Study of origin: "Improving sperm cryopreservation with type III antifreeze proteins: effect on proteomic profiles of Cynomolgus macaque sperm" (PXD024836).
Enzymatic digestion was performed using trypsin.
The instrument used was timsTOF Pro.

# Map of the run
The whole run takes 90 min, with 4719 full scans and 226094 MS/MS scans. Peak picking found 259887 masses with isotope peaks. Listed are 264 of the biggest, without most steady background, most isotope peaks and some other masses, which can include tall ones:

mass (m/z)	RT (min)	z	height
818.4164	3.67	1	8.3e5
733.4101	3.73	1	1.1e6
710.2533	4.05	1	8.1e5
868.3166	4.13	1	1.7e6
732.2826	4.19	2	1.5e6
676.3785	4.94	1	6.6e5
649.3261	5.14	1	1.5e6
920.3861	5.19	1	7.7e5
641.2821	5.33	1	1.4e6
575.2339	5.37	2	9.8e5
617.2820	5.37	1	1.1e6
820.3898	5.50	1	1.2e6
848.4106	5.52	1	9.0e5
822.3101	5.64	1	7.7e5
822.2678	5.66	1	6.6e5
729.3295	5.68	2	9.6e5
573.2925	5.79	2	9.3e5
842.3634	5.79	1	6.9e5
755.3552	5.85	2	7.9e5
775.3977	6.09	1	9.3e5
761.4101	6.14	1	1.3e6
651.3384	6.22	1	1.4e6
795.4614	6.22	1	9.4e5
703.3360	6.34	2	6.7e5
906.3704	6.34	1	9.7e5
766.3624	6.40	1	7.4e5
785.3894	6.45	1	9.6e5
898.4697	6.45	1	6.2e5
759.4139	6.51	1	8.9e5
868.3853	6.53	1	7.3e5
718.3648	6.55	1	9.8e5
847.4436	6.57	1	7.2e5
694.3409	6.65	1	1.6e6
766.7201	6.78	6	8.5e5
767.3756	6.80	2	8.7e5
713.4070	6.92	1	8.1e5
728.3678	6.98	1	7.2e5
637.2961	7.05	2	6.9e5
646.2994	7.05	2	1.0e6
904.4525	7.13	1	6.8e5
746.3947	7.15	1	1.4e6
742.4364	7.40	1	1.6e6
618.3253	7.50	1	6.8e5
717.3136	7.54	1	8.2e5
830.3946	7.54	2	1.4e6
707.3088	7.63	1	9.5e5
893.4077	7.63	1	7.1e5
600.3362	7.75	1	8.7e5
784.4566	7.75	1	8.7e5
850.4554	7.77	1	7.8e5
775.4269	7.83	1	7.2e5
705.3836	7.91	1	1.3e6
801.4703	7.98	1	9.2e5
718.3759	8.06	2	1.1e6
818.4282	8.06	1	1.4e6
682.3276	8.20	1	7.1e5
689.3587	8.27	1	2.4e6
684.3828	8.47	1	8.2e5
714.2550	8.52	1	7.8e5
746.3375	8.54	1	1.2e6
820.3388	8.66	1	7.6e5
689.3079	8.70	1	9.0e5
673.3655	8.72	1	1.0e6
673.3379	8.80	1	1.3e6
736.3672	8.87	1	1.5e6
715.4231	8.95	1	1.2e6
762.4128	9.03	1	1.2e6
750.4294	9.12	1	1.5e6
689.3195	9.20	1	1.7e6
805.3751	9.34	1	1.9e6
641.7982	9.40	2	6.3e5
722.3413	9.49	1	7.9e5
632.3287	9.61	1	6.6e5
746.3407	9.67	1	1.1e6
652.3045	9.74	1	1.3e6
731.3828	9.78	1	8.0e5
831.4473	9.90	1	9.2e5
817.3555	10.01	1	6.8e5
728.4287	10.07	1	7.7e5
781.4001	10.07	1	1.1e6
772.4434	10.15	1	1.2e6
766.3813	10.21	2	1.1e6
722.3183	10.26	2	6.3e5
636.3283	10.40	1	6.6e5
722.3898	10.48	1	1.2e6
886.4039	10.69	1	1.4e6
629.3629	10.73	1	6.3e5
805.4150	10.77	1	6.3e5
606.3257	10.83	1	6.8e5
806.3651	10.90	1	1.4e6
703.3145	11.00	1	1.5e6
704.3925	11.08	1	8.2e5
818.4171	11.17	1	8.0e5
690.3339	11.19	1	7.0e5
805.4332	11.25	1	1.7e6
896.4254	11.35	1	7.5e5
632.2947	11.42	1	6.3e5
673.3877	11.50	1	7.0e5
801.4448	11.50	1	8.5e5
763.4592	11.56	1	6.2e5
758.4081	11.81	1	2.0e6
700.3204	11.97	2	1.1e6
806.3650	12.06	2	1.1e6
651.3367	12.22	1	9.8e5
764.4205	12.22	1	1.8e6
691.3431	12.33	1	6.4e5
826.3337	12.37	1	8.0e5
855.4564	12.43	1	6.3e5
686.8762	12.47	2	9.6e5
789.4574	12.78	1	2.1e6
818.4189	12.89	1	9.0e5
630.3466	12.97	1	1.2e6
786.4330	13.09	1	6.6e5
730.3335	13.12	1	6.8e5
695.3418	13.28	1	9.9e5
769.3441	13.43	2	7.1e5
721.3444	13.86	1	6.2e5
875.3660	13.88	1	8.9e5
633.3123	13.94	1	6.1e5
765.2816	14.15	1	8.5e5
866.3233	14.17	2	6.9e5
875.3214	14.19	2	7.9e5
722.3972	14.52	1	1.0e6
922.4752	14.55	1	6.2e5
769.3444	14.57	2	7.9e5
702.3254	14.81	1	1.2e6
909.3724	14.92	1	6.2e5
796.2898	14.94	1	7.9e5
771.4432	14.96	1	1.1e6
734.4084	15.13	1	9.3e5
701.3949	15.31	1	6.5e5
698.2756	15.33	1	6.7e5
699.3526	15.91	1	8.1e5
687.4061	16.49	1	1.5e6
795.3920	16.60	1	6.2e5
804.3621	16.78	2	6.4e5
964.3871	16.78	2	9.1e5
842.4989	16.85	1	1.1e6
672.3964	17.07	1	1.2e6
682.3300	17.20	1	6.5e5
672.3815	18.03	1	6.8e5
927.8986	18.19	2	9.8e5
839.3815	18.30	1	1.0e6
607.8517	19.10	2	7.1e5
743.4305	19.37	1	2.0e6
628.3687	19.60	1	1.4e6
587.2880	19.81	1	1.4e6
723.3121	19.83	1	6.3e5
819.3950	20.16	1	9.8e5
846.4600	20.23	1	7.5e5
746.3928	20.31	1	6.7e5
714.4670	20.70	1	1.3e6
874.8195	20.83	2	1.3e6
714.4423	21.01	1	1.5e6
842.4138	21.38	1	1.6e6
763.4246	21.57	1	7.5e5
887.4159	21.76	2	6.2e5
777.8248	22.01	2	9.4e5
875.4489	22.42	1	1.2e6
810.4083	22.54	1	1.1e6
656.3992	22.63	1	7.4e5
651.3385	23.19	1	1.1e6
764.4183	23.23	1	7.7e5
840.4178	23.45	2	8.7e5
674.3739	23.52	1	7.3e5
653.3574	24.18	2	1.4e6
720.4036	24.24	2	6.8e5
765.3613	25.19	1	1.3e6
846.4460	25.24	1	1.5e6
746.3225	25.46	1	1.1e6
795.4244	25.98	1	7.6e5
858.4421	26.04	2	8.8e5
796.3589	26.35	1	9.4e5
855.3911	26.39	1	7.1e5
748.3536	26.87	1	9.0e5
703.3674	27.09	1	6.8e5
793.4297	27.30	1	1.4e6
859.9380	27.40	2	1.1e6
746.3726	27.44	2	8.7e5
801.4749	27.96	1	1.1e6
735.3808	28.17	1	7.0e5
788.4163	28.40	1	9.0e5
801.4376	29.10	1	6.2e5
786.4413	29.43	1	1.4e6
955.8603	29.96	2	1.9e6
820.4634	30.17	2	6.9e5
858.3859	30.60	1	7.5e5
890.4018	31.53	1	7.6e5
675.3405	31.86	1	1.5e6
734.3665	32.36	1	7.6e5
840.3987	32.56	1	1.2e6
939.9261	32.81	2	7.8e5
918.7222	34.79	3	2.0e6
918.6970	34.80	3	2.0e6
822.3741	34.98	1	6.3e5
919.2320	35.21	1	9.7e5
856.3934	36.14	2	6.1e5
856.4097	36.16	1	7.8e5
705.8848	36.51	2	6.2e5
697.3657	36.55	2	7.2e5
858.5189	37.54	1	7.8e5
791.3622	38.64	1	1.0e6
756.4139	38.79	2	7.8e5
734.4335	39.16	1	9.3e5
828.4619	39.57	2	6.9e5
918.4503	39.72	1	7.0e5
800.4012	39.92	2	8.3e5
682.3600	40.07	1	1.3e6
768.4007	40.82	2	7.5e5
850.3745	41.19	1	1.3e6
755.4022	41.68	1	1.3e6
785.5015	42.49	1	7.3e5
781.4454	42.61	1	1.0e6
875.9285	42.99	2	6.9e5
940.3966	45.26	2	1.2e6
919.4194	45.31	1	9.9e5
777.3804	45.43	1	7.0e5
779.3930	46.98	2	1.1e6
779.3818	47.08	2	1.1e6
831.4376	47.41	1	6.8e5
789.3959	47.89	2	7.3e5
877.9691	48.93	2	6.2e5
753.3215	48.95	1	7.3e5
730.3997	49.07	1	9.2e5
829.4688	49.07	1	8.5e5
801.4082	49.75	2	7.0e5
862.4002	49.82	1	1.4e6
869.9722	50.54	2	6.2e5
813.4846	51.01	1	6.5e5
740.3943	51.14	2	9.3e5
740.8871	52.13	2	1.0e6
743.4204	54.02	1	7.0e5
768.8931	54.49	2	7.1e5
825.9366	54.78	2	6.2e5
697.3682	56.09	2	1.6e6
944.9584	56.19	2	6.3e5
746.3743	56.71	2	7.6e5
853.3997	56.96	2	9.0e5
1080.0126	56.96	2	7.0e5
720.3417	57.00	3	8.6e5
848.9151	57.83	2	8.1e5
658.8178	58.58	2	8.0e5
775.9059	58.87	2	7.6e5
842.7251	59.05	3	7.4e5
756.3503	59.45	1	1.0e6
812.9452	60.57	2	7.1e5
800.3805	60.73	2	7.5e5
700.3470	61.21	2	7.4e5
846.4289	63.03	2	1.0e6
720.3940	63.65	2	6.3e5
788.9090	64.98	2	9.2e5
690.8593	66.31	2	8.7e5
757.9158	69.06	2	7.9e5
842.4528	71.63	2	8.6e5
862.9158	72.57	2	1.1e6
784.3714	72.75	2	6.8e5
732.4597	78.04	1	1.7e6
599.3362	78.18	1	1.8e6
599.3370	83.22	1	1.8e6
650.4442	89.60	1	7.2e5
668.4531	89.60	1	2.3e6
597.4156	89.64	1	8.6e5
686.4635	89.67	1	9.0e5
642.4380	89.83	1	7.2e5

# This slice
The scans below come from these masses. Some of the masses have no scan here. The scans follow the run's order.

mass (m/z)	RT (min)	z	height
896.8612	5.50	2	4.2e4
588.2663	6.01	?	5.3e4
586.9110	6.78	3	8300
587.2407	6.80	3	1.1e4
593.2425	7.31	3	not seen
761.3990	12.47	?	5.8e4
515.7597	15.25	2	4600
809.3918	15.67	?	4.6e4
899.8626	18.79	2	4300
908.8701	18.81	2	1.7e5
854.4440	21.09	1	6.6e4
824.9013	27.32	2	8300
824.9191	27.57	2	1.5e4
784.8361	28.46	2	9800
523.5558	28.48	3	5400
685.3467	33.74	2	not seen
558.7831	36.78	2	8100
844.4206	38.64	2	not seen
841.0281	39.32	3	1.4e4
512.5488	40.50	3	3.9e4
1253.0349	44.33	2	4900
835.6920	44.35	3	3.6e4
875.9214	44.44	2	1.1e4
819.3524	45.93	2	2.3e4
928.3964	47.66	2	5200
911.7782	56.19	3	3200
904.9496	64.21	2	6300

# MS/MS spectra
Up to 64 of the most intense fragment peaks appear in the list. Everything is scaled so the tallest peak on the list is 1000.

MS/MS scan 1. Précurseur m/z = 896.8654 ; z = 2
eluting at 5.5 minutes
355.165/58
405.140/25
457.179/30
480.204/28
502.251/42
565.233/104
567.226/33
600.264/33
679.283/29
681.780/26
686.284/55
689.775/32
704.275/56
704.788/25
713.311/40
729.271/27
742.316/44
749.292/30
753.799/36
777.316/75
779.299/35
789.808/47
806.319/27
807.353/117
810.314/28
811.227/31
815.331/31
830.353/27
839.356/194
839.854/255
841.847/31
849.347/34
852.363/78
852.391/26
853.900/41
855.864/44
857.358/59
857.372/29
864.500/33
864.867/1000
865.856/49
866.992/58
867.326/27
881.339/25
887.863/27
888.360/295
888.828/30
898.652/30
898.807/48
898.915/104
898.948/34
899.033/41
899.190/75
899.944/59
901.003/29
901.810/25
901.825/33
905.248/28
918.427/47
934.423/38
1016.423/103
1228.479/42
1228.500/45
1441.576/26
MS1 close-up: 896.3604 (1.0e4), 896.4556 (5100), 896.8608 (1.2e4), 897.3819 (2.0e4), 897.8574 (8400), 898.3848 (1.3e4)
Peak labels:
mz,ion
565.23,y4
777.32,y6 +PD
839.36,y13²⁺
1016.42,b8
1228.50,b10 +PD
679.28,b11²⁺ +E
713.31,y6-CH4SO
807.35,y13-CH4SO²⁺
830.35,y13-H2O²⁺
864.87,parent-CH4SO²⁺
887.86,parent-H2O²⁺
888.36,parent-NH3²⁺
839.85,y13²⁺ 13C
Rank 1: DGVC(cam)YHQRPDENM(ox)R
Estimated probability: 0.90

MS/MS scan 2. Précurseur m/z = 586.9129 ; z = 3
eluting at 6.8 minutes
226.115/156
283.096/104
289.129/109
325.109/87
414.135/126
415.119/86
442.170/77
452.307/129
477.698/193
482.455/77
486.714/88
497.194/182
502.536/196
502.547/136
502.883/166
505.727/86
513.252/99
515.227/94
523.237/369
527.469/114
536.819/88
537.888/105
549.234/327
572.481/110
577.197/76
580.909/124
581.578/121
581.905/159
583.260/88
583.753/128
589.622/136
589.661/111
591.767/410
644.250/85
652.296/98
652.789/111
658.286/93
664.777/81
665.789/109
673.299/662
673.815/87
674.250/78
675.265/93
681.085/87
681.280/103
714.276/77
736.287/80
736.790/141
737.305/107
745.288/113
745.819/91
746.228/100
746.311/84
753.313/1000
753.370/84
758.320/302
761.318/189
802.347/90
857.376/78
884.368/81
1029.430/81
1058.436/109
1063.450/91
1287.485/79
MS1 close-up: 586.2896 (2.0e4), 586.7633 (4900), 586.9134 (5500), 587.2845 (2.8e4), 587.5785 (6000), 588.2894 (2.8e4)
Peak labels:
mz,ion
549.23,y4
761.32,y6 +PD
523.24,y8²⁺ +QR
591.77,y9²⁺ +H
673.30,y10²⁺ +Y
753.31,y11²⁺ +C(cam)
502.55,y11³⁺
414.14,b4
577.20,b5 +Y
289.13,y2-NH3
583.26,y9-NH3²⁺
664.78,y10-NH3²⁺
226.12,a3
580.91,parent-H2O³⁺
502.88,y11³⁺ 13C
Rank 1: D(-h2o)GVC(cam)YHQRPDENMR
Estimated probability: 0.40

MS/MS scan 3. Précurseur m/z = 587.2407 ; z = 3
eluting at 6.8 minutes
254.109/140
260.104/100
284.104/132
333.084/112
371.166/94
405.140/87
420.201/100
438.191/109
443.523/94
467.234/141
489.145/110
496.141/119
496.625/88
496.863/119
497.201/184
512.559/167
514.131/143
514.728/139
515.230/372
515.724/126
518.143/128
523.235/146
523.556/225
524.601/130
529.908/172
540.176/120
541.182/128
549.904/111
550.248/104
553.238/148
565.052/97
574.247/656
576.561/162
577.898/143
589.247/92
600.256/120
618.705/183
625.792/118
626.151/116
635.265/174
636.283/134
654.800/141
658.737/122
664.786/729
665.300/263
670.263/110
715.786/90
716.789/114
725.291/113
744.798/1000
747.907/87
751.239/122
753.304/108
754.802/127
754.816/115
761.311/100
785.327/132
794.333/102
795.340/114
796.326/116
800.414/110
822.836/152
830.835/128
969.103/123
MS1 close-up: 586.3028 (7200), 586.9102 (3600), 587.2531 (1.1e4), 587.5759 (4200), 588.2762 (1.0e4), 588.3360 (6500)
Peak labels:
mz,ion
420.20,y3 +NMR
761.31,y6 +PDE
514.73,y8²⁺ +Q(-nh3)R
664.79,y10²⁺ +YH
744.80,y11²⁺ +C(cam)
794.33,y12²⁺ +V
822.84,y13²⁺ +G
574.25,y9-H2O²⁺
785.33,y12-H2O²⁺
254.11,b3-H2O
Rank 1: DGVC(cam)YHQ(-nh3)RPDENMR
Estimated probability: 0.35

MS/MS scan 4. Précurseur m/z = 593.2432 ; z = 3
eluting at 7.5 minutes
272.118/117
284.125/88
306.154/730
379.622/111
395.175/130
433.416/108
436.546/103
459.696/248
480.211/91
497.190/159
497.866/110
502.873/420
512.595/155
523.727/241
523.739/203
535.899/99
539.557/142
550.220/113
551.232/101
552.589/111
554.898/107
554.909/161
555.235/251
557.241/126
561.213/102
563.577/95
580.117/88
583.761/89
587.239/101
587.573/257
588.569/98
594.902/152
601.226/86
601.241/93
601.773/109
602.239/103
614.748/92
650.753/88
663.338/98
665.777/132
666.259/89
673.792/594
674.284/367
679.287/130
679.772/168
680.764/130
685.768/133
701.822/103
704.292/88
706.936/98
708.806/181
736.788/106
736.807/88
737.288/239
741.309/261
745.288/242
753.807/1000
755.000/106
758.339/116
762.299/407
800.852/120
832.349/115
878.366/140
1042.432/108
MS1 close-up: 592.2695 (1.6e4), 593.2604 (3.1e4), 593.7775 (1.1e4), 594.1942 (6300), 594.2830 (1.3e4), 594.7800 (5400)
Peak labels:
mz,ion
306.15,y2 +MR
550.22,y4 +EN(deam)
762.30,y6 +PD
523.74,y8²⁺ +QR
673.79,y10²⁺ +YH
753.81,y11²⁺ +C(cam)
502.87,y11³⁺
535.90,y12³⁺ +V
272.12,b3 +DGV
557.24,b9²⁺
614.75,b10²⁺ +D
736.79,b12²⁺ +EN(deam)
587.24,parent-H2O³⁺
587.57,parent-NH3³⁺
Rank 1: DGVC(cam)YHQRPDEN(deam)MR
Estimated probability: 0.99

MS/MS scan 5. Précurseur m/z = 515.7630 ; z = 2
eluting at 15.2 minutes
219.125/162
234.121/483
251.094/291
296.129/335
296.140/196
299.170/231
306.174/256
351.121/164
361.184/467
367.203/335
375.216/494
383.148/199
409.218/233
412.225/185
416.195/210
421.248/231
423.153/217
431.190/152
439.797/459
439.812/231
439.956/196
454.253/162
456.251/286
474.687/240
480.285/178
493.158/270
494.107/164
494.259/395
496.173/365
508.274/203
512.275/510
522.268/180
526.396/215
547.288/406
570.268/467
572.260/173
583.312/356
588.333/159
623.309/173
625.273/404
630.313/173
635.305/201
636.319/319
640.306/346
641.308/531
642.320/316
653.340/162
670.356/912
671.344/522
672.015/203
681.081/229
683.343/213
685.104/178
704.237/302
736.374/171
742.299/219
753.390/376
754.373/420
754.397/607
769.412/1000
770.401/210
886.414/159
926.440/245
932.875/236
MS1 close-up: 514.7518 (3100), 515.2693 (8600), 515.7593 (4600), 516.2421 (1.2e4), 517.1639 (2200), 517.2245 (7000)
Peak labels:
mz,ion
375.22,y3 +LDK
512.28,y4 +H
583.31,y5 +A
670.36,y6 +S
361.18,b3 +NFV
769.41,b7
494.26,y4-H2O
431.19,b4-NH3
234.12,a2
409.22,int(SAHL)
Rank 1: NFVSAHLDK
Estimated probability: 0.98

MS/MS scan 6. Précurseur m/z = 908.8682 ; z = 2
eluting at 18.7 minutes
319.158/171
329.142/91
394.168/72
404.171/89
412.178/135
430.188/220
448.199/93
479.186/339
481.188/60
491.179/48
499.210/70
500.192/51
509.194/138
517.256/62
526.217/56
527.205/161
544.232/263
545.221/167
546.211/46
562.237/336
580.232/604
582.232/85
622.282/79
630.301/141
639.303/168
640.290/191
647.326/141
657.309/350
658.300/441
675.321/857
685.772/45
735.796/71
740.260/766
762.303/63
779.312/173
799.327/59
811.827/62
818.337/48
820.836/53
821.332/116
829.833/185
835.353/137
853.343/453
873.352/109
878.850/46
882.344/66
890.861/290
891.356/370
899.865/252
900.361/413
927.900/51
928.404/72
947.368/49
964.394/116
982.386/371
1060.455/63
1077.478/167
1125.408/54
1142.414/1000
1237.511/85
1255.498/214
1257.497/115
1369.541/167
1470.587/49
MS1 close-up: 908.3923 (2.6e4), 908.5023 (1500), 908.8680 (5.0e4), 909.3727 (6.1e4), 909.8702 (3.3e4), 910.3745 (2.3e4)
Peak labels:
mz,ion
319.16,y3 +GDK
479.19,y4 +C(cam)
580.23,y5 +T
740.26,y6 +C(cam)
853.34,y7 +L
982.39,y8 +E
1142.41,y9 +C(cam)
1255.50,y10 +I
1369.54,y11 +N
1470.59,y12 +T
735.80,y12²⁺
779.31,y13²⁺ +S
829.83,y14²⁺ +T
873.35,y15²⁺ +S
448.20,b5
562.24,b6 +N
675.32,b7 +I
835.35,b8 +C(cam)
964.39,b9 +E
1077.48,b10 +L
1237.51,b11 +C(cam)
820.84,y14-H2O²⁺
329.14,b4-H2O
430.19,b5-H2O
544.23,b6-H2O
657.31,b7-H2O
658.30,b7-NH3
947.37,b9-NH3
1060.46,b10-NH3
647.33,a7
899.87,parent-H2O²⁺
900.36,parent-NH3²⁺
404.17,int(TSTN)
Rank 1: ASTSTNIC(cam)ELC(cam)TC(cam)GDK
Estimated probability: 0.99

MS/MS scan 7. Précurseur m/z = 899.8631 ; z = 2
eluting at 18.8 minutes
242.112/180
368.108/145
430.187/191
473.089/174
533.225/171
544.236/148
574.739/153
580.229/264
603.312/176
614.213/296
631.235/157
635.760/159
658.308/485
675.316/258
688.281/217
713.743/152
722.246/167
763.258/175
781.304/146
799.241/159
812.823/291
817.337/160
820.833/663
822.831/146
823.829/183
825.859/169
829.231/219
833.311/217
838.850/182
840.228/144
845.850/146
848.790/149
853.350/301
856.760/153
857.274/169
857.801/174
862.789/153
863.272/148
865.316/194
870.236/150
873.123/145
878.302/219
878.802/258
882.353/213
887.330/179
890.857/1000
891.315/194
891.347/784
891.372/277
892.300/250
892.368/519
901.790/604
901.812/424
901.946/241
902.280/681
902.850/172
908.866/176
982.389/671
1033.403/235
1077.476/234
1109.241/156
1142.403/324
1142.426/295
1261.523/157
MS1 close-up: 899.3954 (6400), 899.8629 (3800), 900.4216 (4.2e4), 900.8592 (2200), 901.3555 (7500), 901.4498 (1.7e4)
Peak labels:
mz,ion
580.23,y5
853.35,y7 +LC(cam)
982.39,y8 +E
1142.43,y9 +C(cam)
820.83,y14²⁺
430.19,b5
544.24,b6 +N
817.34,b8 +IC(cam)
722.25,y6-H2O
242.11,b3-H2O
890.86,parent-H2O²⁺
891.37,parent-NH3²⁺
Rank 1: ASTST(-h2o)NIC(cam)ELC(cam)TC(cam)GDK
Estimated probability: 0.15
Not ruled out: ASTS(-h2o)TNIC(cam)ELC(cam)TC(cam)GDK 0.10; AST(-h2o)STNIC(cam)ELC(cam)TC(cam)GDK 0.10
The doubt is over which residue is modified.

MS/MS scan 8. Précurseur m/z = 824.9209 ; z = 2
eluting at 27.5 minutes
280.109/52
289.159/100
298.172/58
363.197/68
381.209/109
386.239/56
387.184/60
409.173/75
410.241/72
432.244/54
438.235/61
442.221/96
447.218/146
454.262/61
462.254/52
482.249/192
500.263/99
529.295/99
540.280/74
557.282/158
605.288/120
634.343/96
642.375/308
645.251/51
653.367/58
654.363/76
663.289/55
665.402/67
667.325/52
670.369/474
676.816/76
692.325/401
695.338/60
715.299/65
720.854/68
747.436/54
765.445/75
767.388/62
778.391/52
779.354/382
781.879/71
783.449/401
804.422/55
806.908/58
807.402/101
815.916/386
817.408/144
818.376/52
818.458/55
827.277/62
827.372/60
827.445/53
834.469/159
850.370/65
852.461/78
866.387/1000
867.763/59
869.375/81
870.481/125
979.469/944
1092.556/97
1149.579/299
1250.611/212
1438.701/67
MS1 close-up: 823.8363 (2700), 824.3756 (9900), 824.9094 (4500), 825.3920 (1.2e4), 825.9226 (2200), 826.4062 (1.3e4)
Peak labels:
mz,ion
289.16,y2 +NR
447.22,y4 +AS
605.29,y6 +SA
692.33,y7 +S
779.35,y8 +S
866.39,y9 +S
979.47,y10 +L
1092.56,y11 +I
1149.58,y12 +G
1250.61,y13 +T
1438.70,y15 +ST
298.17,b3 +PLS
500.26,b5 +TT
557.28,b6 +G
670.37,b7 +I
783.45,b8 +L
870.48,b9 +S
667.33,y14-H2O²⁺
767.39,y16-H2O²⁺
381.21,b4-H2O
482.25,b5-H2O
765.45,b8-H2O
852.46,b9-H2O
529.30,a6
642.38,a7
815.92,parent-H2O²⁺
Rank 1: PLSTTGILSSSSAASNR
Estimated probability: 0.99

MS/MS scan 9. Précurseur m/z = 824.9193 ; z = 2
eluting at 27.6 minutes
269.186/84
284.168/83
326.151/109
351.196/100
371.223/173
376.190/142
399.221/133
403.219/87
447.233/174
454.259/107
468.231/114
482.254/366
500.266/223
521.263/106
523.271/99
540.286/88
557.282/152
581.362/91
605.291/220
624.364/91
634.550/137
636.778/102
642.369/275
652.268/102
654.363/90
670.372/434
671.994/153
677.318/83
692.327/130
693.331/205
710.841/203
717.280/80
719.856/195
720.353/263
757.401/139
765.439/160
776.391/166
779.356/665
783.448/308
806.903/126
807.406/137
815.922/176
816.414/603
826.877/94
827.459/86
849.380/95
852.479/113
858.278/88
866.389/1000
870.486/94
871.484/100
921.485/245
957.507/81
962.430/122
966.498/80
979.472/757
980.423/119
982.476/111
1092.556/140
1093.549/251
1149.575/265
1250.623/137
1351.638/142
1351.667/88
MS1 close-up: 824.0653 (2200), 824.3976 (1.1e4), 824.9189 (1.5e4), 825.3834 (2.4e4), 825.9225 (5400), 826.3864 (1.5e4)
Same precursor as scan 8 and at about the same time. Shared peaks include that scan's y6, y7, y8, y9, y10, y11, y12 and y13.
Peak labels:
mz,ion
376.19,y3 +SNR
605.29,y6 +SAA
692.33,y7 +S
779.36,y8 +S
866.39,y9 +S
979.47,y10 +L
1092.56,y11 +I
1149.58,y12 +G
1250.62,y13 +T
1351.67,y14 +T
719.86,y15²⁺ +S
776.39,y16²⁺ +L
399.22,b4
500.27,b5 +T
557.28,b6 +G
670.37,b7 +I
783.45,b8 +L
870.49,b9 +S
957.51,b10 +S
710.84,y15-H2O²⁺
482.25,b5-H2O
765.44,b8-H2O
852.48,b9-H2O
371.22,a4
815.92,parent-H2O²⁺
816.41,parent-NH3²⁺
720.35,y15²⁺ 13C
871.48,b9 13C
Rank 1: PLSTTGILSSSSAASNR
Estimated probability: 0.99

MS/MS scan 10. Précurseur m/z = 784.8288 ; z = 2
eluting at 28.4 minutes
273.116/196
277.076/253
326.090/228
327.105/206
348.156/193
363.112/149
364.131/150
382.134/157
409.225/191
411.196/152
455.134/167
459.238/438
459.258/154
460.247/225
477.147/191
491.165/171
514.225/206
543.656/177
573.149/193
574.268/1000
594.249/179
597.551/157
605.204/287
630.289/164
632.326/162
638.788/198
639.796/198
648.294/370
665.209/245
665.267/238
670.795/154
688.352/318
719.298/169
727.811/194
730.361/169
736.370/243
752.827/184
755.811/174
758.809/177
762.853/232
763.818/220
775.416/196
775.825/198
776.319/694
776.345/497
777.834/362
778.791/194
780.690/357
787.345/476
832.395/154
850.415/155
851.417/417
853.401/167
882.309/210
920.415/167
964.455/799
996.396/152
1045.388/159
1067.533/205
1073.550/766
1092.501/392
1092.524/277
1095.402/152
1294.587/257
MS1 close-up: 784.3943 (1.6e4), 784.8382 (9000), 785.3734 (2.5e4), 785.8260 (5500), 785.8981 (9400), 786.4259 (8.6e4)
Peak labels:
mz,ion
459.24,y3 +FHR
574.27,y4 +D
850.42,y6 +YL
964.46,y7 +N
1092.52,y8 +Q
1294.59,y9 +W(ox)
727.81,y10²⁺ +C(cam)
477.15,b3 +NC(cam)W(ox)
605.20,b4 +Q
882.31,b6 +NY
832.40,y6-H2O
638.79,y9-H2O²⁺
719.30,y10-NH3²⁺
775.83,parent-H2O²⁺
776.32,parent-NH3²⁺
491.17,int(C(cam)W(ox)Q)
Rank 1: NC(cam)W(ox)QNYLDFHR
Estimated probability: 0.90

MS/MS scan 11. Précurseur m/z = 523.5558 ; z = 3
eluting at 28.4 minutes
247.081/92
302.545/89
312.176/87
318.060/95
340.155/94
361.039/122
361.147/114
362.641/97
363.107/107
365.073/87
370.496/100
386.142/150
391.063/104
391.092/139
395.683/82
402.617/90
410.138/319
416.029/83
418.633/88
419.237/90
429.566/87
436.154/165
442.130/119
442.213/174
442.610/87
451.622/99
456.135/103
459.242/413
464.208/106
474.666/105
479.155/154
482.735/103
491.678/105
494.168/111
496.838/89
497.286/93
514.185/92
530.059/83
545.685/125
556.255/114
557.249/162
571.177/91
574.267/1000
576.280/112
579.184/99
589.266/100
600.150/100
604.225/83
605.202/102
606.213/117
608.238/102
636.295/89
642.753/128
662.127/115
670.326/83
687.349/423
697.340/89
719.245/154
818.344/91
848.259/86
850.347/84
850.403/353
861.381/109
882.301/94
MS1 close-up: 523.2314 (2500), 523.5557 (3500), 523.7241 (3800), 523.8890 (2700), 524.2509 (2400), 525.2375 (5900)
The same neutral mass as scan 10, in a different charge state and at about the same time. Shared peaks include scan 10's b4, b6, y3, y4 and y6.
Peak labels:
mz,ion
312.18,y2 +HR
459.24,y3 +F
574.27,y4 +D
687.35,y5 +L
850.40,y6 +Y
482.74,y7²⁺ +N
605.20,b4
719.25,b5 +N
882.30,b6 +Y
442.21,y3-NH3
556.26,y4-H2O
557.25,y4-NH3
670.33,y5-NH3
247.08,a2
608.24,int(W(ox)QNY)
Rank 1: NC(cam)W(ox)QNYLDFHR
Estimated probability: 0.70

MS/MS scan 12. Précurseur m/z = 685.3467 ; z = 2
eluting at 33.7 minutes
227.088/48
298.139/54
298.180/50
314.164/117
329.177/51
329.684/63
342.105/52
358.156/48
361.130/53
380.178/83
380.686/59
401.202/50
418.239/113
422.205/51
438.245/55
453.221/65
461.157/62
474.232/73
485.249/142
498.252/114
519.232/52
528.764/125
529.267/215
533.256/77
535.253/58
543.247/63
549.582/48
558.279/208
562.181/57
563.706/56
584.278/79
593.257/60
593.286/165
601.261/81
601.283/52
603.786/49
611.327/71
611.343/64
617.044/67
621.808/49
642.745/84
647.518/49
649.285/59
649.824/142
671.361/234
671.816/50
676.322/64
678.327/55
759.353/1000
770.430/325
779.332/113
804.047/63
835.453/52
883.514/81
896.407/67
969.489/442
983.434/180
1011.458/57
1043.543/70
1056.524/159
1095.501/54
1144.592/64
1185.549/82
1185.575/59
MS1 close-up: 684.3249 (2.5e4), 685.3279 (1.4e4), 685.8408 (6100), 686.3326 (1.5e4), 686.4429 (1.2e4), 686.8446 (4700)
Peak labels:
mz,ion
418.24,y3 +KDR
533.26,y4 +D
759.35,y6 +PE
380.18,y6²⁺
969.49,y8 +PI
485.25,y8²⁺
1056.52,y9 +S
528.76,y9²⁺
1185.58,y10 +E
593.29,y10²⁺
649.82,y11²⁺ +L
314.16,b3 +ALE
401.20,b4 +S
498.25,b5 +P
611.34,b6 +I
584.28,y10-H2O²⁺
Rank 1: ALESPIPEDKDR
Estimated probability: 0.99

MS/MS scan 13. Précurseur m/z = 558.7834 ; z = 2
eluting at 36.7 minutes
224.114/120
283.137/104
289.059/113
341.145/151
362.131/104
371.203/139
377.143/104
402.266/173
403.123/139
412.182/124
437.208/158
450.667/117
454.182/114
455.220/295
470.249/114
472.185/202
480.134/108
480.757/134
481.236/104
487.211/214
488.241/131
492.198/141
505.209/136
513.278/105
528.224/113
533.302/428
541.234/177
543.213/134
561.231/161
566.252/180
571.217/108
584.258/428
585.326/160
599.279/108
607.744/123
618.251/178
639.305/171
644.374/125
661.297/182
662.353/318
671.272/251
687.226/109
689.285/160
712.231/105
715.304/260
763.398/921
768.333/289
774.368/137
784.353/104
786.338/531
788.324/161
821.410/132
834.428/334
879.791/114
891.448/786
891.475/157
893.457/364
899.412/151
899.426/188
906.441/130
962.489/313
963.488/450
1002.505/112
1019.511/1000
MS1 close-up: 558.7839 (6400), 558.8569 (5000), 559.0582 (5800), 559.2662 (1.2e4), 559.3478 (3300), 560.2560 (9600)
Peak labels:
mz,ion
402.27,y4
533.30,y5 +M
662.35,y6 +E
763.40,y7 +T
834.43,y8 +A
891.45,y9 +G
962.49,y10 +A
1019.51,y11 +G
283.14,b4
455.22,b6 +AT
584.26,b7 +E
715.30,b8 +M
786.34,b9 +A
899.43,b10 +L
437.21,b6-H2O
566.25,b7-H2O
768.33,b9-H2O
362.13,int(TEM)
Rank 1: PGAGATEMALAK
Estimated probability: 0.99

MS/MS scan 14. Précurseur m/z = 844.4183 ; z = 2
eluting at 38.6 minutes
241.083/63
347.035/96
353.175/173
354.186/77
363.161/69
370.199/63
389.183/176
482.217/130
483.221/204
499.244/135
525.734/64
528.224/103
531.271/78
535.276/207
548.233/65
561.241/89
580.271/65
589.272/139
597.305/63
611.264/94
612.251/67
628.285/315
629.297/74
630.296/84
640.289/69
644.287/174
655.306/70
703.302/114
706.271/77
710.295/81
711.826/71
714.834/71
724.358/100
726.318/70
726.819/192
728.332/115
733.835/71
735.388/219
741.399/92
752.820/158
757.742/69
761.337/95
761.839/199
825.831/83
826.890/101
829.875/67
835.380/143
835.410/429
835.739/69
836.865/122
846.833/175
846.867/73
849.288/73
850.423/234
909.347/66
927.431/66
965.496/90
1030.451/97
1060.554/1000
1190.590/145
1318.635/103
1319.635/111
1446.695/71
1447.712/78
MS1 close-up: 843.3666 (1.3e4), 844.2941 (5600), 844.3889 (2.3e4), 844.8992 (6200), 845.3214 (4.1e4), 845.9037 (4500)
Peak labels:
mz,ion
535.28,y5
735.39,y7 +SL
850.42,y8 +D
1060.55,y10 +PL
1318.64,y12 +EE
1446.70,y13 +Q
370.20,b3 +QIQ
499.24,b4 +E
628.29,b5 +E
714.83,y13-H2O²⁺
353.18,b3-NH3
482.22,b4-NH3
611.26,b5-NH3
835.41,parent-H2O²⁺
1319.64,y12 13C
Rank 1: QIQEEPLDSLSSSVR
Estimated probability: 0.99

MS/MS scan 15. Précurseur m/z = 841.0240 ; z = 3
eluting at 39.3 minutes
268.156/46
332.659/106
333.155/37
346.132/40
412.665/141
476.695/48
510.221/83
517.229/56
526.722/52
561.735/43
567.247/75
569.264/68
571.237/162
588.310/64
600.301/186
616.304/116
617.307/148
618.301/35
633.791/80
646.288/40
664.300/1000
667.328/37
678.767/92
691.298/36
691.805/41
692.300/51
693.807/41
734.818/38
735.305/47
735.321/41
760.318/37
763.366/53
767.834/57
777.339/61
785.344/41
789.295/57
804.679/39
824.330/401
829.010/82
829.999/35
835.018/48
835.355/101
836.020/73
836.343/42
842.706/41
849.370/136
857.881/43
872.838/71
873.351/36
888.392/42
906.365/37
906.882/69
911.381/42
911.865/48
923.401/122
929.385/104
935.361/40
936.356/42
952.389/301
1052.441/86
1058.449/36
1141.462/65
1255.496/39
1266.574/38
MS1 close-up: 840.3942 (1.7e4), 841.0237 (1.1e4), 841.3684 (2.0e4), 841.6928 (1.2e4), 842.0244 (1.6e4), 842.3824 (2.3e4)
Peak labels:
mz,ion
510.22,y4
567.25,y5 +G
664.30,y6 +P
332.66,y6²⁺
824.33,y7 +C(cam)
412.67,y7²⁺
952.39,y8 +Q
476.70,y8²⁺
1255.50,y11 +DST
678.77,y12²⁺ +T
735.32,y13²⁺ +L
616.30,b5
763.37,b6 +F
923.40,b7 +C(cam)
1052.44,b8 +E
526.72,b8²⁺
1266.57,b10 +LT
633.79,b10²⁺
691.30,b11²⁺ +D
734.82,b12²⁺ +S
785.34,b13²⁺ +T
849.37,b14²⁺ +Q
929.39,b15²⁺ +C(cam)
600.30,y6-CH4SO
646.29,y6-H2O
888.39,y8-CH4SO
935.36,y8-NH3
561.74,y10-H2O²⁺
906.37,b7-NH3
588.31,a5
835.02,parent-H2O³⁺
835.36,parent-NH3³⁺
691.81,b11²⁺ 13C
Rank 1: VKDC(cam)IFC(cam)ELTDSTQC(cam)PGTSM(ox)R
Estimated probability: 0.98

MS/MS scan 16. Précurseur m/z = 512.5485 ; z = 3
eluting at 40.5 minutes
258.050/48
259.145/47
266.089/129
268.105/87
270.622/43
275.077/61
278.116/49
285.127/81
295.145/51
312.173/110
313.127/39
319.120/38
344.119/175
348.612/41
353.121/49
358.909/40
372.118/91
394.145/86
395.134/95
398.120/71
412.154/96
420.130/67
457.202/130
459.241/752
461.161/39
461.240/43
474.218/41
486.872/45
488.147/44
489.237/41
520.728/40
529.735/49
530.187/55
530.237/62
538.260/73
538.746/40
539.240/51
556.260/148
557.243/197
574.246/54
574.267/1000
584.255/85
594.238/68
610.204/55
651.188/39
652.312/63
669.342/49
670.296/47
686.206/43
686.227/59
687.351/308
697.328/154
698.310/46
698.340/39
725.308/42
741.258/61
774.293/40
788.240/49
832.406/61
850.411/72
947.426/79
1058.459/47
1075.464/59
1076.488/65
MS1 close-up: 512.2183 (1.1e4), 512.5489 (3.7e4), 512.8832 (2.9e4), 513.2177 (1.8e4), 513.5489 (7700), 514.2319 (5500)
Relative to scan 10, this peptide measures about 33.02 Da lighter. Shared peaks include scan 10's y3, y4 and y6.
Peak labels:
mz,ion
312.17,y2 +HR
459.24,y3 +F
574.27,y4 +D
687.35,y5 +L
850.41,y6 +Y
947.43,y7 +N(-nh3)
474.22,y7²⁺
275.08,b2 +NC(cam)
461.16,b3 +W
686.23,b5 +QN(-nh3)
295.15,y2-NH3
556.26,y4-H2O
557.24,y4-NH3
669.34,y5-H2O
832.41,y6-H2O
1058.46,y8-NH3
529.74,y8-NH3²⁺
258.05,b2-NH3
412.15,int(WQN(-nh3))
539.24,int(YLDF)
530.24,y8-NH3²⁺ 13C
Rank 1: NC(cam)WQN(-nh3)YLDFHR
Estimated probability: 0.75

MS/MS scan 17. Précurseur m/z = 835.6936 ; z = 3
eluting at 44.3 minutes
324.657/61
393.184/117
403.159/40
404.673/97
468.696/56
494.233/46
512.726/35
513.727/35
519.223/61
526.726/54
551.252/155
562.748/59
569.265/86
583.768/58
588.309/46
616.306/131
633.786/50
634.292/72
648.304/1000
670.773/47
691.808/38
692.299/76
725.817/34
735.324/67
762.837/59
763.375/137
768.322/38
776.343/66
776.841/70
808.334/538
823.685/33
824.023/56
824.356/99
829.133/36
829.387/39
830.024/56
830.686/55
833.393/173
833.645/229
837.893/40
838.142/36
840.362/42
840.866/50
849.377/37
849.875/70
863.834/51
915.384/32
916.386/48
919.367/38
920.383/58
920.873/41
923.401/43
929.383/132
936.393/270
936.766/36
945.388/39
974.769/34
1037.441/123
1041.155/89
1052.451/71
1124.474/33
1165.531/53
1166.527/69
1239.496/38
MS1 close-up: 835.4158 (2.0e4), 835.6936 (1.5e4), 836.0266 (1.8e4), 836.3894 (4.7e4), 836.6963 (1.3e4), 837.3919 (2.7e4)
Relative to scan 15, this peptide measures about 15.99 Da lighter. Shared peaks include that scan's b5, b6, b7, b8, b8²⁺, b10²⁺, b14²⁺ and b15²⁺. Shifted by that mass, divided by the ion's charge: scan 15's y4 to 494.23, y5 to 551.25, y6 to 648.30, y6²⁺ to 324.66, y7 to 808.33.
Peak labels:
mz,ion
393.18,y3 +SMR
494.23,y4 +T
551.25,y5 +G
648.30,y6 +P
324.66,y6²⁺
808.33,y7 +C(cam)
404.67,y7²⁺
936.39,y8 +Q
468.70,y8²⁺
1037.44,y9 +T
519.22,y9²⁺
1124.47,y10 +S
562.75,y10²⁺
1239.50,y11 +D
670.77,y12²⁺ +T
945.39,y16²⁺
616.31,b5
763.38,b6 +F
923.40,b7 +C(cam)
1052.45,b8 +E
526.73,b8²⁺
1165.53,b9 +L
633.79,b10²⁺ +T
849.38,b14²⁺
929.38,b15²⁺ +C(cam)
919.37,y8-NH3
725.82,b12-H2O²⁺
776.34,b13-H2O²⁺
776.84,b13-NH3²⁺
840.36,b14-H2O²⁺
840.87,b14-NH3²⁺
920.38,b15-H2O²⁺
920.87,b15-NH3²⁺
588.31,a5
830.02,parent-NH3³⁺
403.16,int(C(cam)EL)
634.29,b10²⁺ 13C
849.88,b14²⁺ 13C
1166.53,b9 13C
Rank 1: VKDC(cam)IFC(cam)ELTDSTQC(cam)PGTSMR
Estimated probability: 0.99

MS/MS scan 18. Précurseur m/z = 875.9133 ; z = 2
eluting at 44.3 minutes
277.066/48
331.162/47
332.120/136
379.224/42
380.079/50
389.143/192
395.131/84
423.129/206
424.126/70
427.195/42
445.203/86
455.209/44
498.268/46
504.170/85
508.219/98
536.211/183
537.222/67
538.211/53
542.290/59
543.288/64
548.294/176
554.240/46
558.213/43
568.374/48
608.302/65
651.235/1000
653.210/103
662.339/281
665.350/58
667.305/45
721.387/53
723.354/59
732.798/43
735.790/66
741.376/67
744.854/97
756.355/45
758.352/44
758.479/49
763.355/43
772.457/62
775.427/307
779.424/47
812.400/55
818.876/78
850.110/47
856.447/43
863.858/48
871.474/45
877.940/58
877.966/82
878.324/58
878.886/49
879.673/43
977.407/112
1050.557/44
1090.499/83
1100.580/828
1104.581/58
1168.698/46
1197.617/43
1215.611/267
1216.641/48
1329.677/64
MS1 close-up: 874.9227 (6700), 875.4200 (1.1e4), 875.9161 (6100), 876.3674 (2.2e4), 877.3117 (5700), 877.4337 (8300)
Peak labels:
mz,ion
548.29,y5
662.34,y6 +N
775.43,y7 +L
1100.58,y10 +PEV
1215.61,y11 +D
608.30,y11²⁺
744.85,y13²⁺ +C(cam)L
423.13,b3 +FDC(cam)
536.21,b4 +L
651.24,b5 +D
395.13,a3
508.22,a4
389.14,int(DC(cam)L)
455.21,int(LDPE)
504.17,int(DC(cam)LD)
Rank 1: FDC(cam)LDPEVLNSQVSK
Estimated probability: 0.90

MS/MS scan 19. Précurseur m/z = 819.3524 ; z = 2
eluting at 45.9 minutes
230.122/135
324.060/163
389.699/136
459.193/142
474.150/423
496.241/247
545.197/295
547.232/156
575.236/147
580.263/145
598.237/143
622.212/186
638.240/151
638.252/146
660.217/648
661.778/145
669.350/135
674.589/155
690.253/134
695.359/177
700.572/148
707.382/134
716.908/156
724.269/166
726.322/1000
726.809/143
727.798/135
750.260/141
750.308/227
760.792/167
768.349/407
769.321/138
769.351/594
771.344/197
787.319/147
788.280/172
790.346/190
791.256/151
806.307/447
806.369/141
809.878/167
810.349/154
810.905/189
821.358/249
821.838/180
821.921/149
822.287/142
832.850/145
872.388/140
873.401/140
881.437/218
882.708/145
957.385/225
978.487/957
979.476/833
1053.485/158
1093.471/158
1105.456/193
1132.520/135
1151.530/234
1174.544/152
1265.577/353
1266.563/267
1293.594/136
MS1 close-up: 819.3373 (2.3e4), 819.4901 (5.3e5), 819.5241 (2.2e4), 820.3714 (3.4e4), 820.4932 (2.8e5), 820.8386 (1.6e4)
Peak labels:
mz,ion
768.35,y7
881.44,y8 +L
978.49,y9 +P
1265.58,y12 +DGD
726.32,y13²⁺ +W
545.20,b5
660.22,b6 +D
957.39,b9 +PLS
1132.52,y11-H2O
810.35,parent-H2O²⁺
Rank 1: N(deam)AWDGDPLSSSLSC(cam)K
Estimated probability: 0.98

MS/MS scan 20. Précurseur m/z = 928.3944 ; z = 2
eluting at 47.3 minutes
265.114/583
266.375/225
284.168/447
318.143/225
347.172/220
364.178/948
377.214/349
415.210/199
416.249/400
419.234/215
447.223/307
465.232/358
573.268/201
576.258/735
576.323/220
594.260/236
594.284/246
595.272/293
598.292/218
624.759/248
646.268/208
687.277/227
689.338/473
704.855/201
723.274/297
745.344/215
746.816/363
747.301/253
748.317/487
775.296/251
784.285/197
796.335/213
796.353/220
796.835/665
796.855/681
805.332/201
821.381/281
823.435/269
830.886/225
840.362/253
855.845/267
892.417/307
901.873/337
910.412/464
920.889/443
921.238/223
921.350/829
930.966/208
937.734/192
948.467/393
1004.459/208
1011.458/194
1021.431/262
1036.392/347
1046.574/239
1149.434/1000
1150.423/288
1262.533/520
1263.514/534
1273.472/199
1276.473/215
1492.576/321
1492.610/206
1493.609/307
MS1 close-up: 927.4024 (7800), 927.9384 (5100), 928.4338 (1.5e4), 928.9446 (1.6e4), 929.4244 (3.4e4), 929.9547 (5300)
Peak labels:
mz,ion
284.17,y2 +HK
415.21,y3 +M
921.35,y7
1149.43,y9 +NN
1262.53,y10 +L
1492.61,y12 +TE
746.82,y12²⁺
796.35,y13²⁺ +V
265.11,b2 +TY
364.18,b3 +V
465.23,b4 +T
594.28,b5 +E
687.28,y11-H2O²⁺
447.22,b4-H2O
576.26,b5-H2O
689.34,b6-H2O
1493.61,y12 13C
Rank 1: TYVTELNNDMEMMHK
Estimated probability: 0.99

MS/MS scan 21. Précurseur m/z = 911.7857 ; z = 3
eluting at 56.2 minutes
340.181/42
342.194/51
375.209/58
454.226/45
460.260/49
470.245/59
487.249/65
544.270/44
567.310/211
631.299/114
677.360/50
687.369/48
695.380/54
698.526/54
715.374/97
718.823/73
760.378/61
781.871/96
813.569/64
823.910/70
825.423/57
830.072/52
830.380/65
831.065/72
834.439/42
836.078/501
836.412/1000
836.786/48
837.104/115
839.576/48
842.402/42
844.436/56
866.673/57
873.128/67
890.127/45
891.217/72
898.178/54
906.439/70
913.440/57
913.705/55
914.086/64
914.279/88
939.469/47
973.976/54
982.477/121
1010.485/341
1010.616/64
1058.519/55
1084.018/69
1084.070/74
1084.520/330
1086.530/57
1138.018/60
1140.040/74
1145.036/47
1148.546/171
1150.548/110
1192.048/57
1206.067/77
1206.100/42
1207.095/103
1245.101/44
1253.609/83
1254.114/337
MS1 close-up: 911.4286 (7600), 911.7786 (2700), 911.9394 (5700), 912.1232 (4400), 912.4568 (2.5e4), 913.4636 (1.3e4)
Peak labels:
mz,ion
695.38,y6
823.91,y14²⁺
1010.49,y18²⁺
1084.02,y19²⁺ +F
1148.55,y20²⁺ +E
1253.61,y22²⁺ +PL
836.08,y22³⁺
567.31,b6
677.36,y6-H2O
825.42,y7-NH3
544.27,y9-NH3²⁺
1140.04,y20-NH3²⁺
1245.10,y22-NH3²⁺
836.41,y22³⁺ 13C
Rank 1: GGIPLEFGSQTPWTTGYVFHGKPEK
Estimated probability: 0.90

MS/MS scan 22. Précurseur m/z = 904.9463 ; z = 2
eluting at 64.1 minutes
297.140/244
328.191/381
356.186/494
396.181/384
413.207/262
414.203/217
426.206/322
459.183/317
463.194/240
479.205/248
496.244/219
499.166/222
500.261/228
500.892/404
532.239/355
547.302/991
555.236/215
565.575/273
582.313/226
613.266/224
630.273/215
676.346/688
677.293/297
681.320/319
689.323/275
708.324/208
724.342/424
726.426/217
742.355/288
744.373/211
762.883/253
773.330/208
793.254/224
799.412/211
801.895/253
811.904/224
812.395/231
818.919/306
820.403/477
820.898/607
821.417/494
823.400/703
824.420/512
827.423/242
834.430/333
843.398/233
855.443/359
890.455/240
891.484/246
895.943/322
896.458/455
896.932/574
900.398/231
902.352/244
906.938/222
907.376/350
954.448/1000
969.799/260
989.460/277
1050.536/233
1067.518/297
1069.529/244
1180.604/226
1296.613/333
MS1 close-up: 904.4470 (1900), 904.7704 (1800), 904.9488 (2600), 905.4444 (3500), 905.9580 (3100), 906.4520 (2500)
Peak labels:
mz,ion
547.30,y5
676.35,y6 +E
823.40,y7 +F
954.45,y8 +M
1067.52,y9 +L
1180.60,y10 +I
762.88,y14²⁺
356.19,b4
413.21,b5 +G
742.36,b8 +TDI
855.44,b9 +L
1050.54,y9-NH3
582.31,y10-NH3²⁺
396.18,b5-NH3
496.24,b6-H2O
724.34,b8-H2O
895.94,parent-H2O²⁺
896.46,parent-NH3²⁺
Rank 1: GINAGTDILMFEGTELK
Estimated probability: 0.90

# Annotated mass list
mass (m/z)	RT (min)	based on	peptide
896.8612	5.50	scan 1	DGVC(cam)YHQRPDENM(ox)R
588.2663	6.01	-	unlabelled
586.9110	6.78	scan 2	D(-h2o)GVC(cam)YHQRPDENMR (only a guess)
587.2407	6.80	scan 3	DGVC(cam)YHQ(-nh3)RPDENMR (only a guess)
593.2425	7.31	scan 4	DGVC(cam)YHQRPDEN(deam)MR
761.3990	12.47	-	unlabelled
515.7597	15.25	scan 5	NFVSAHLDK
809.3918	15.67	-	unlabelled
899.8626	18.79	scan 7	ASTST(-h2o)NIC(cam)ELC(cam)TC(cam)GDK (only a guess)
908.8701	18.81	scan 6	ASTSTNIC(cam)ELC(cam)TC(cam)GDK
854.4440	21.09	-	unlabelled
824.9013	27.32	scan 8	PLSTTGILSSSSAASNR
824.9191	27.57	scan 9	PLSTTGILSSSSAASNR
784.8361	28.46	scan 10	NC(cam)W(ox)QNYLDFHR
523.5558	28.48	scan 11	NC(cam)W(ox)QNYLDFHR (uncertain)
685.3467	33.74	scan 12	ALESPIPEDKDR
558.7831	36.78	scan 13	PGAGATEMALAK
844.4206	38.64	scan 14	QIQEEPLDSLSSSVR
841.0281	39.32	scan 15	VKDC(cam)IFC(cam)ELTDSTQC(cam)PGTSM(ox)R
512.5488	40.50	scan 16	NC(cam)WQN(-nh3)YLDFHR (uncertain)
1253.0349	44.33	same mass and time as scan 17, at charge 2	VKDC(cam)IFC(cam)ELTDSTQC(cam)PGTSMR
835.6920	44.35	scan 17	VKDC(cam)IFC(cam)ELTDSTQC(cam)PGTSMR
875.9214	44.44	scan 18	FDC(cam)LDPEVLNSQVSK
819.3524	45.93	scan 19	N(deam)AWDGDPLSSSLSC(cam)K
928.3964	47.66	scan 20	TYVTELNNDMEMMHK
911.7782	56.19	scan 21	GGIPLEFGSQTPWTTGYVFHGKPEK
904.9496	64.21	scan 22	GINAGTDILMFEGTELK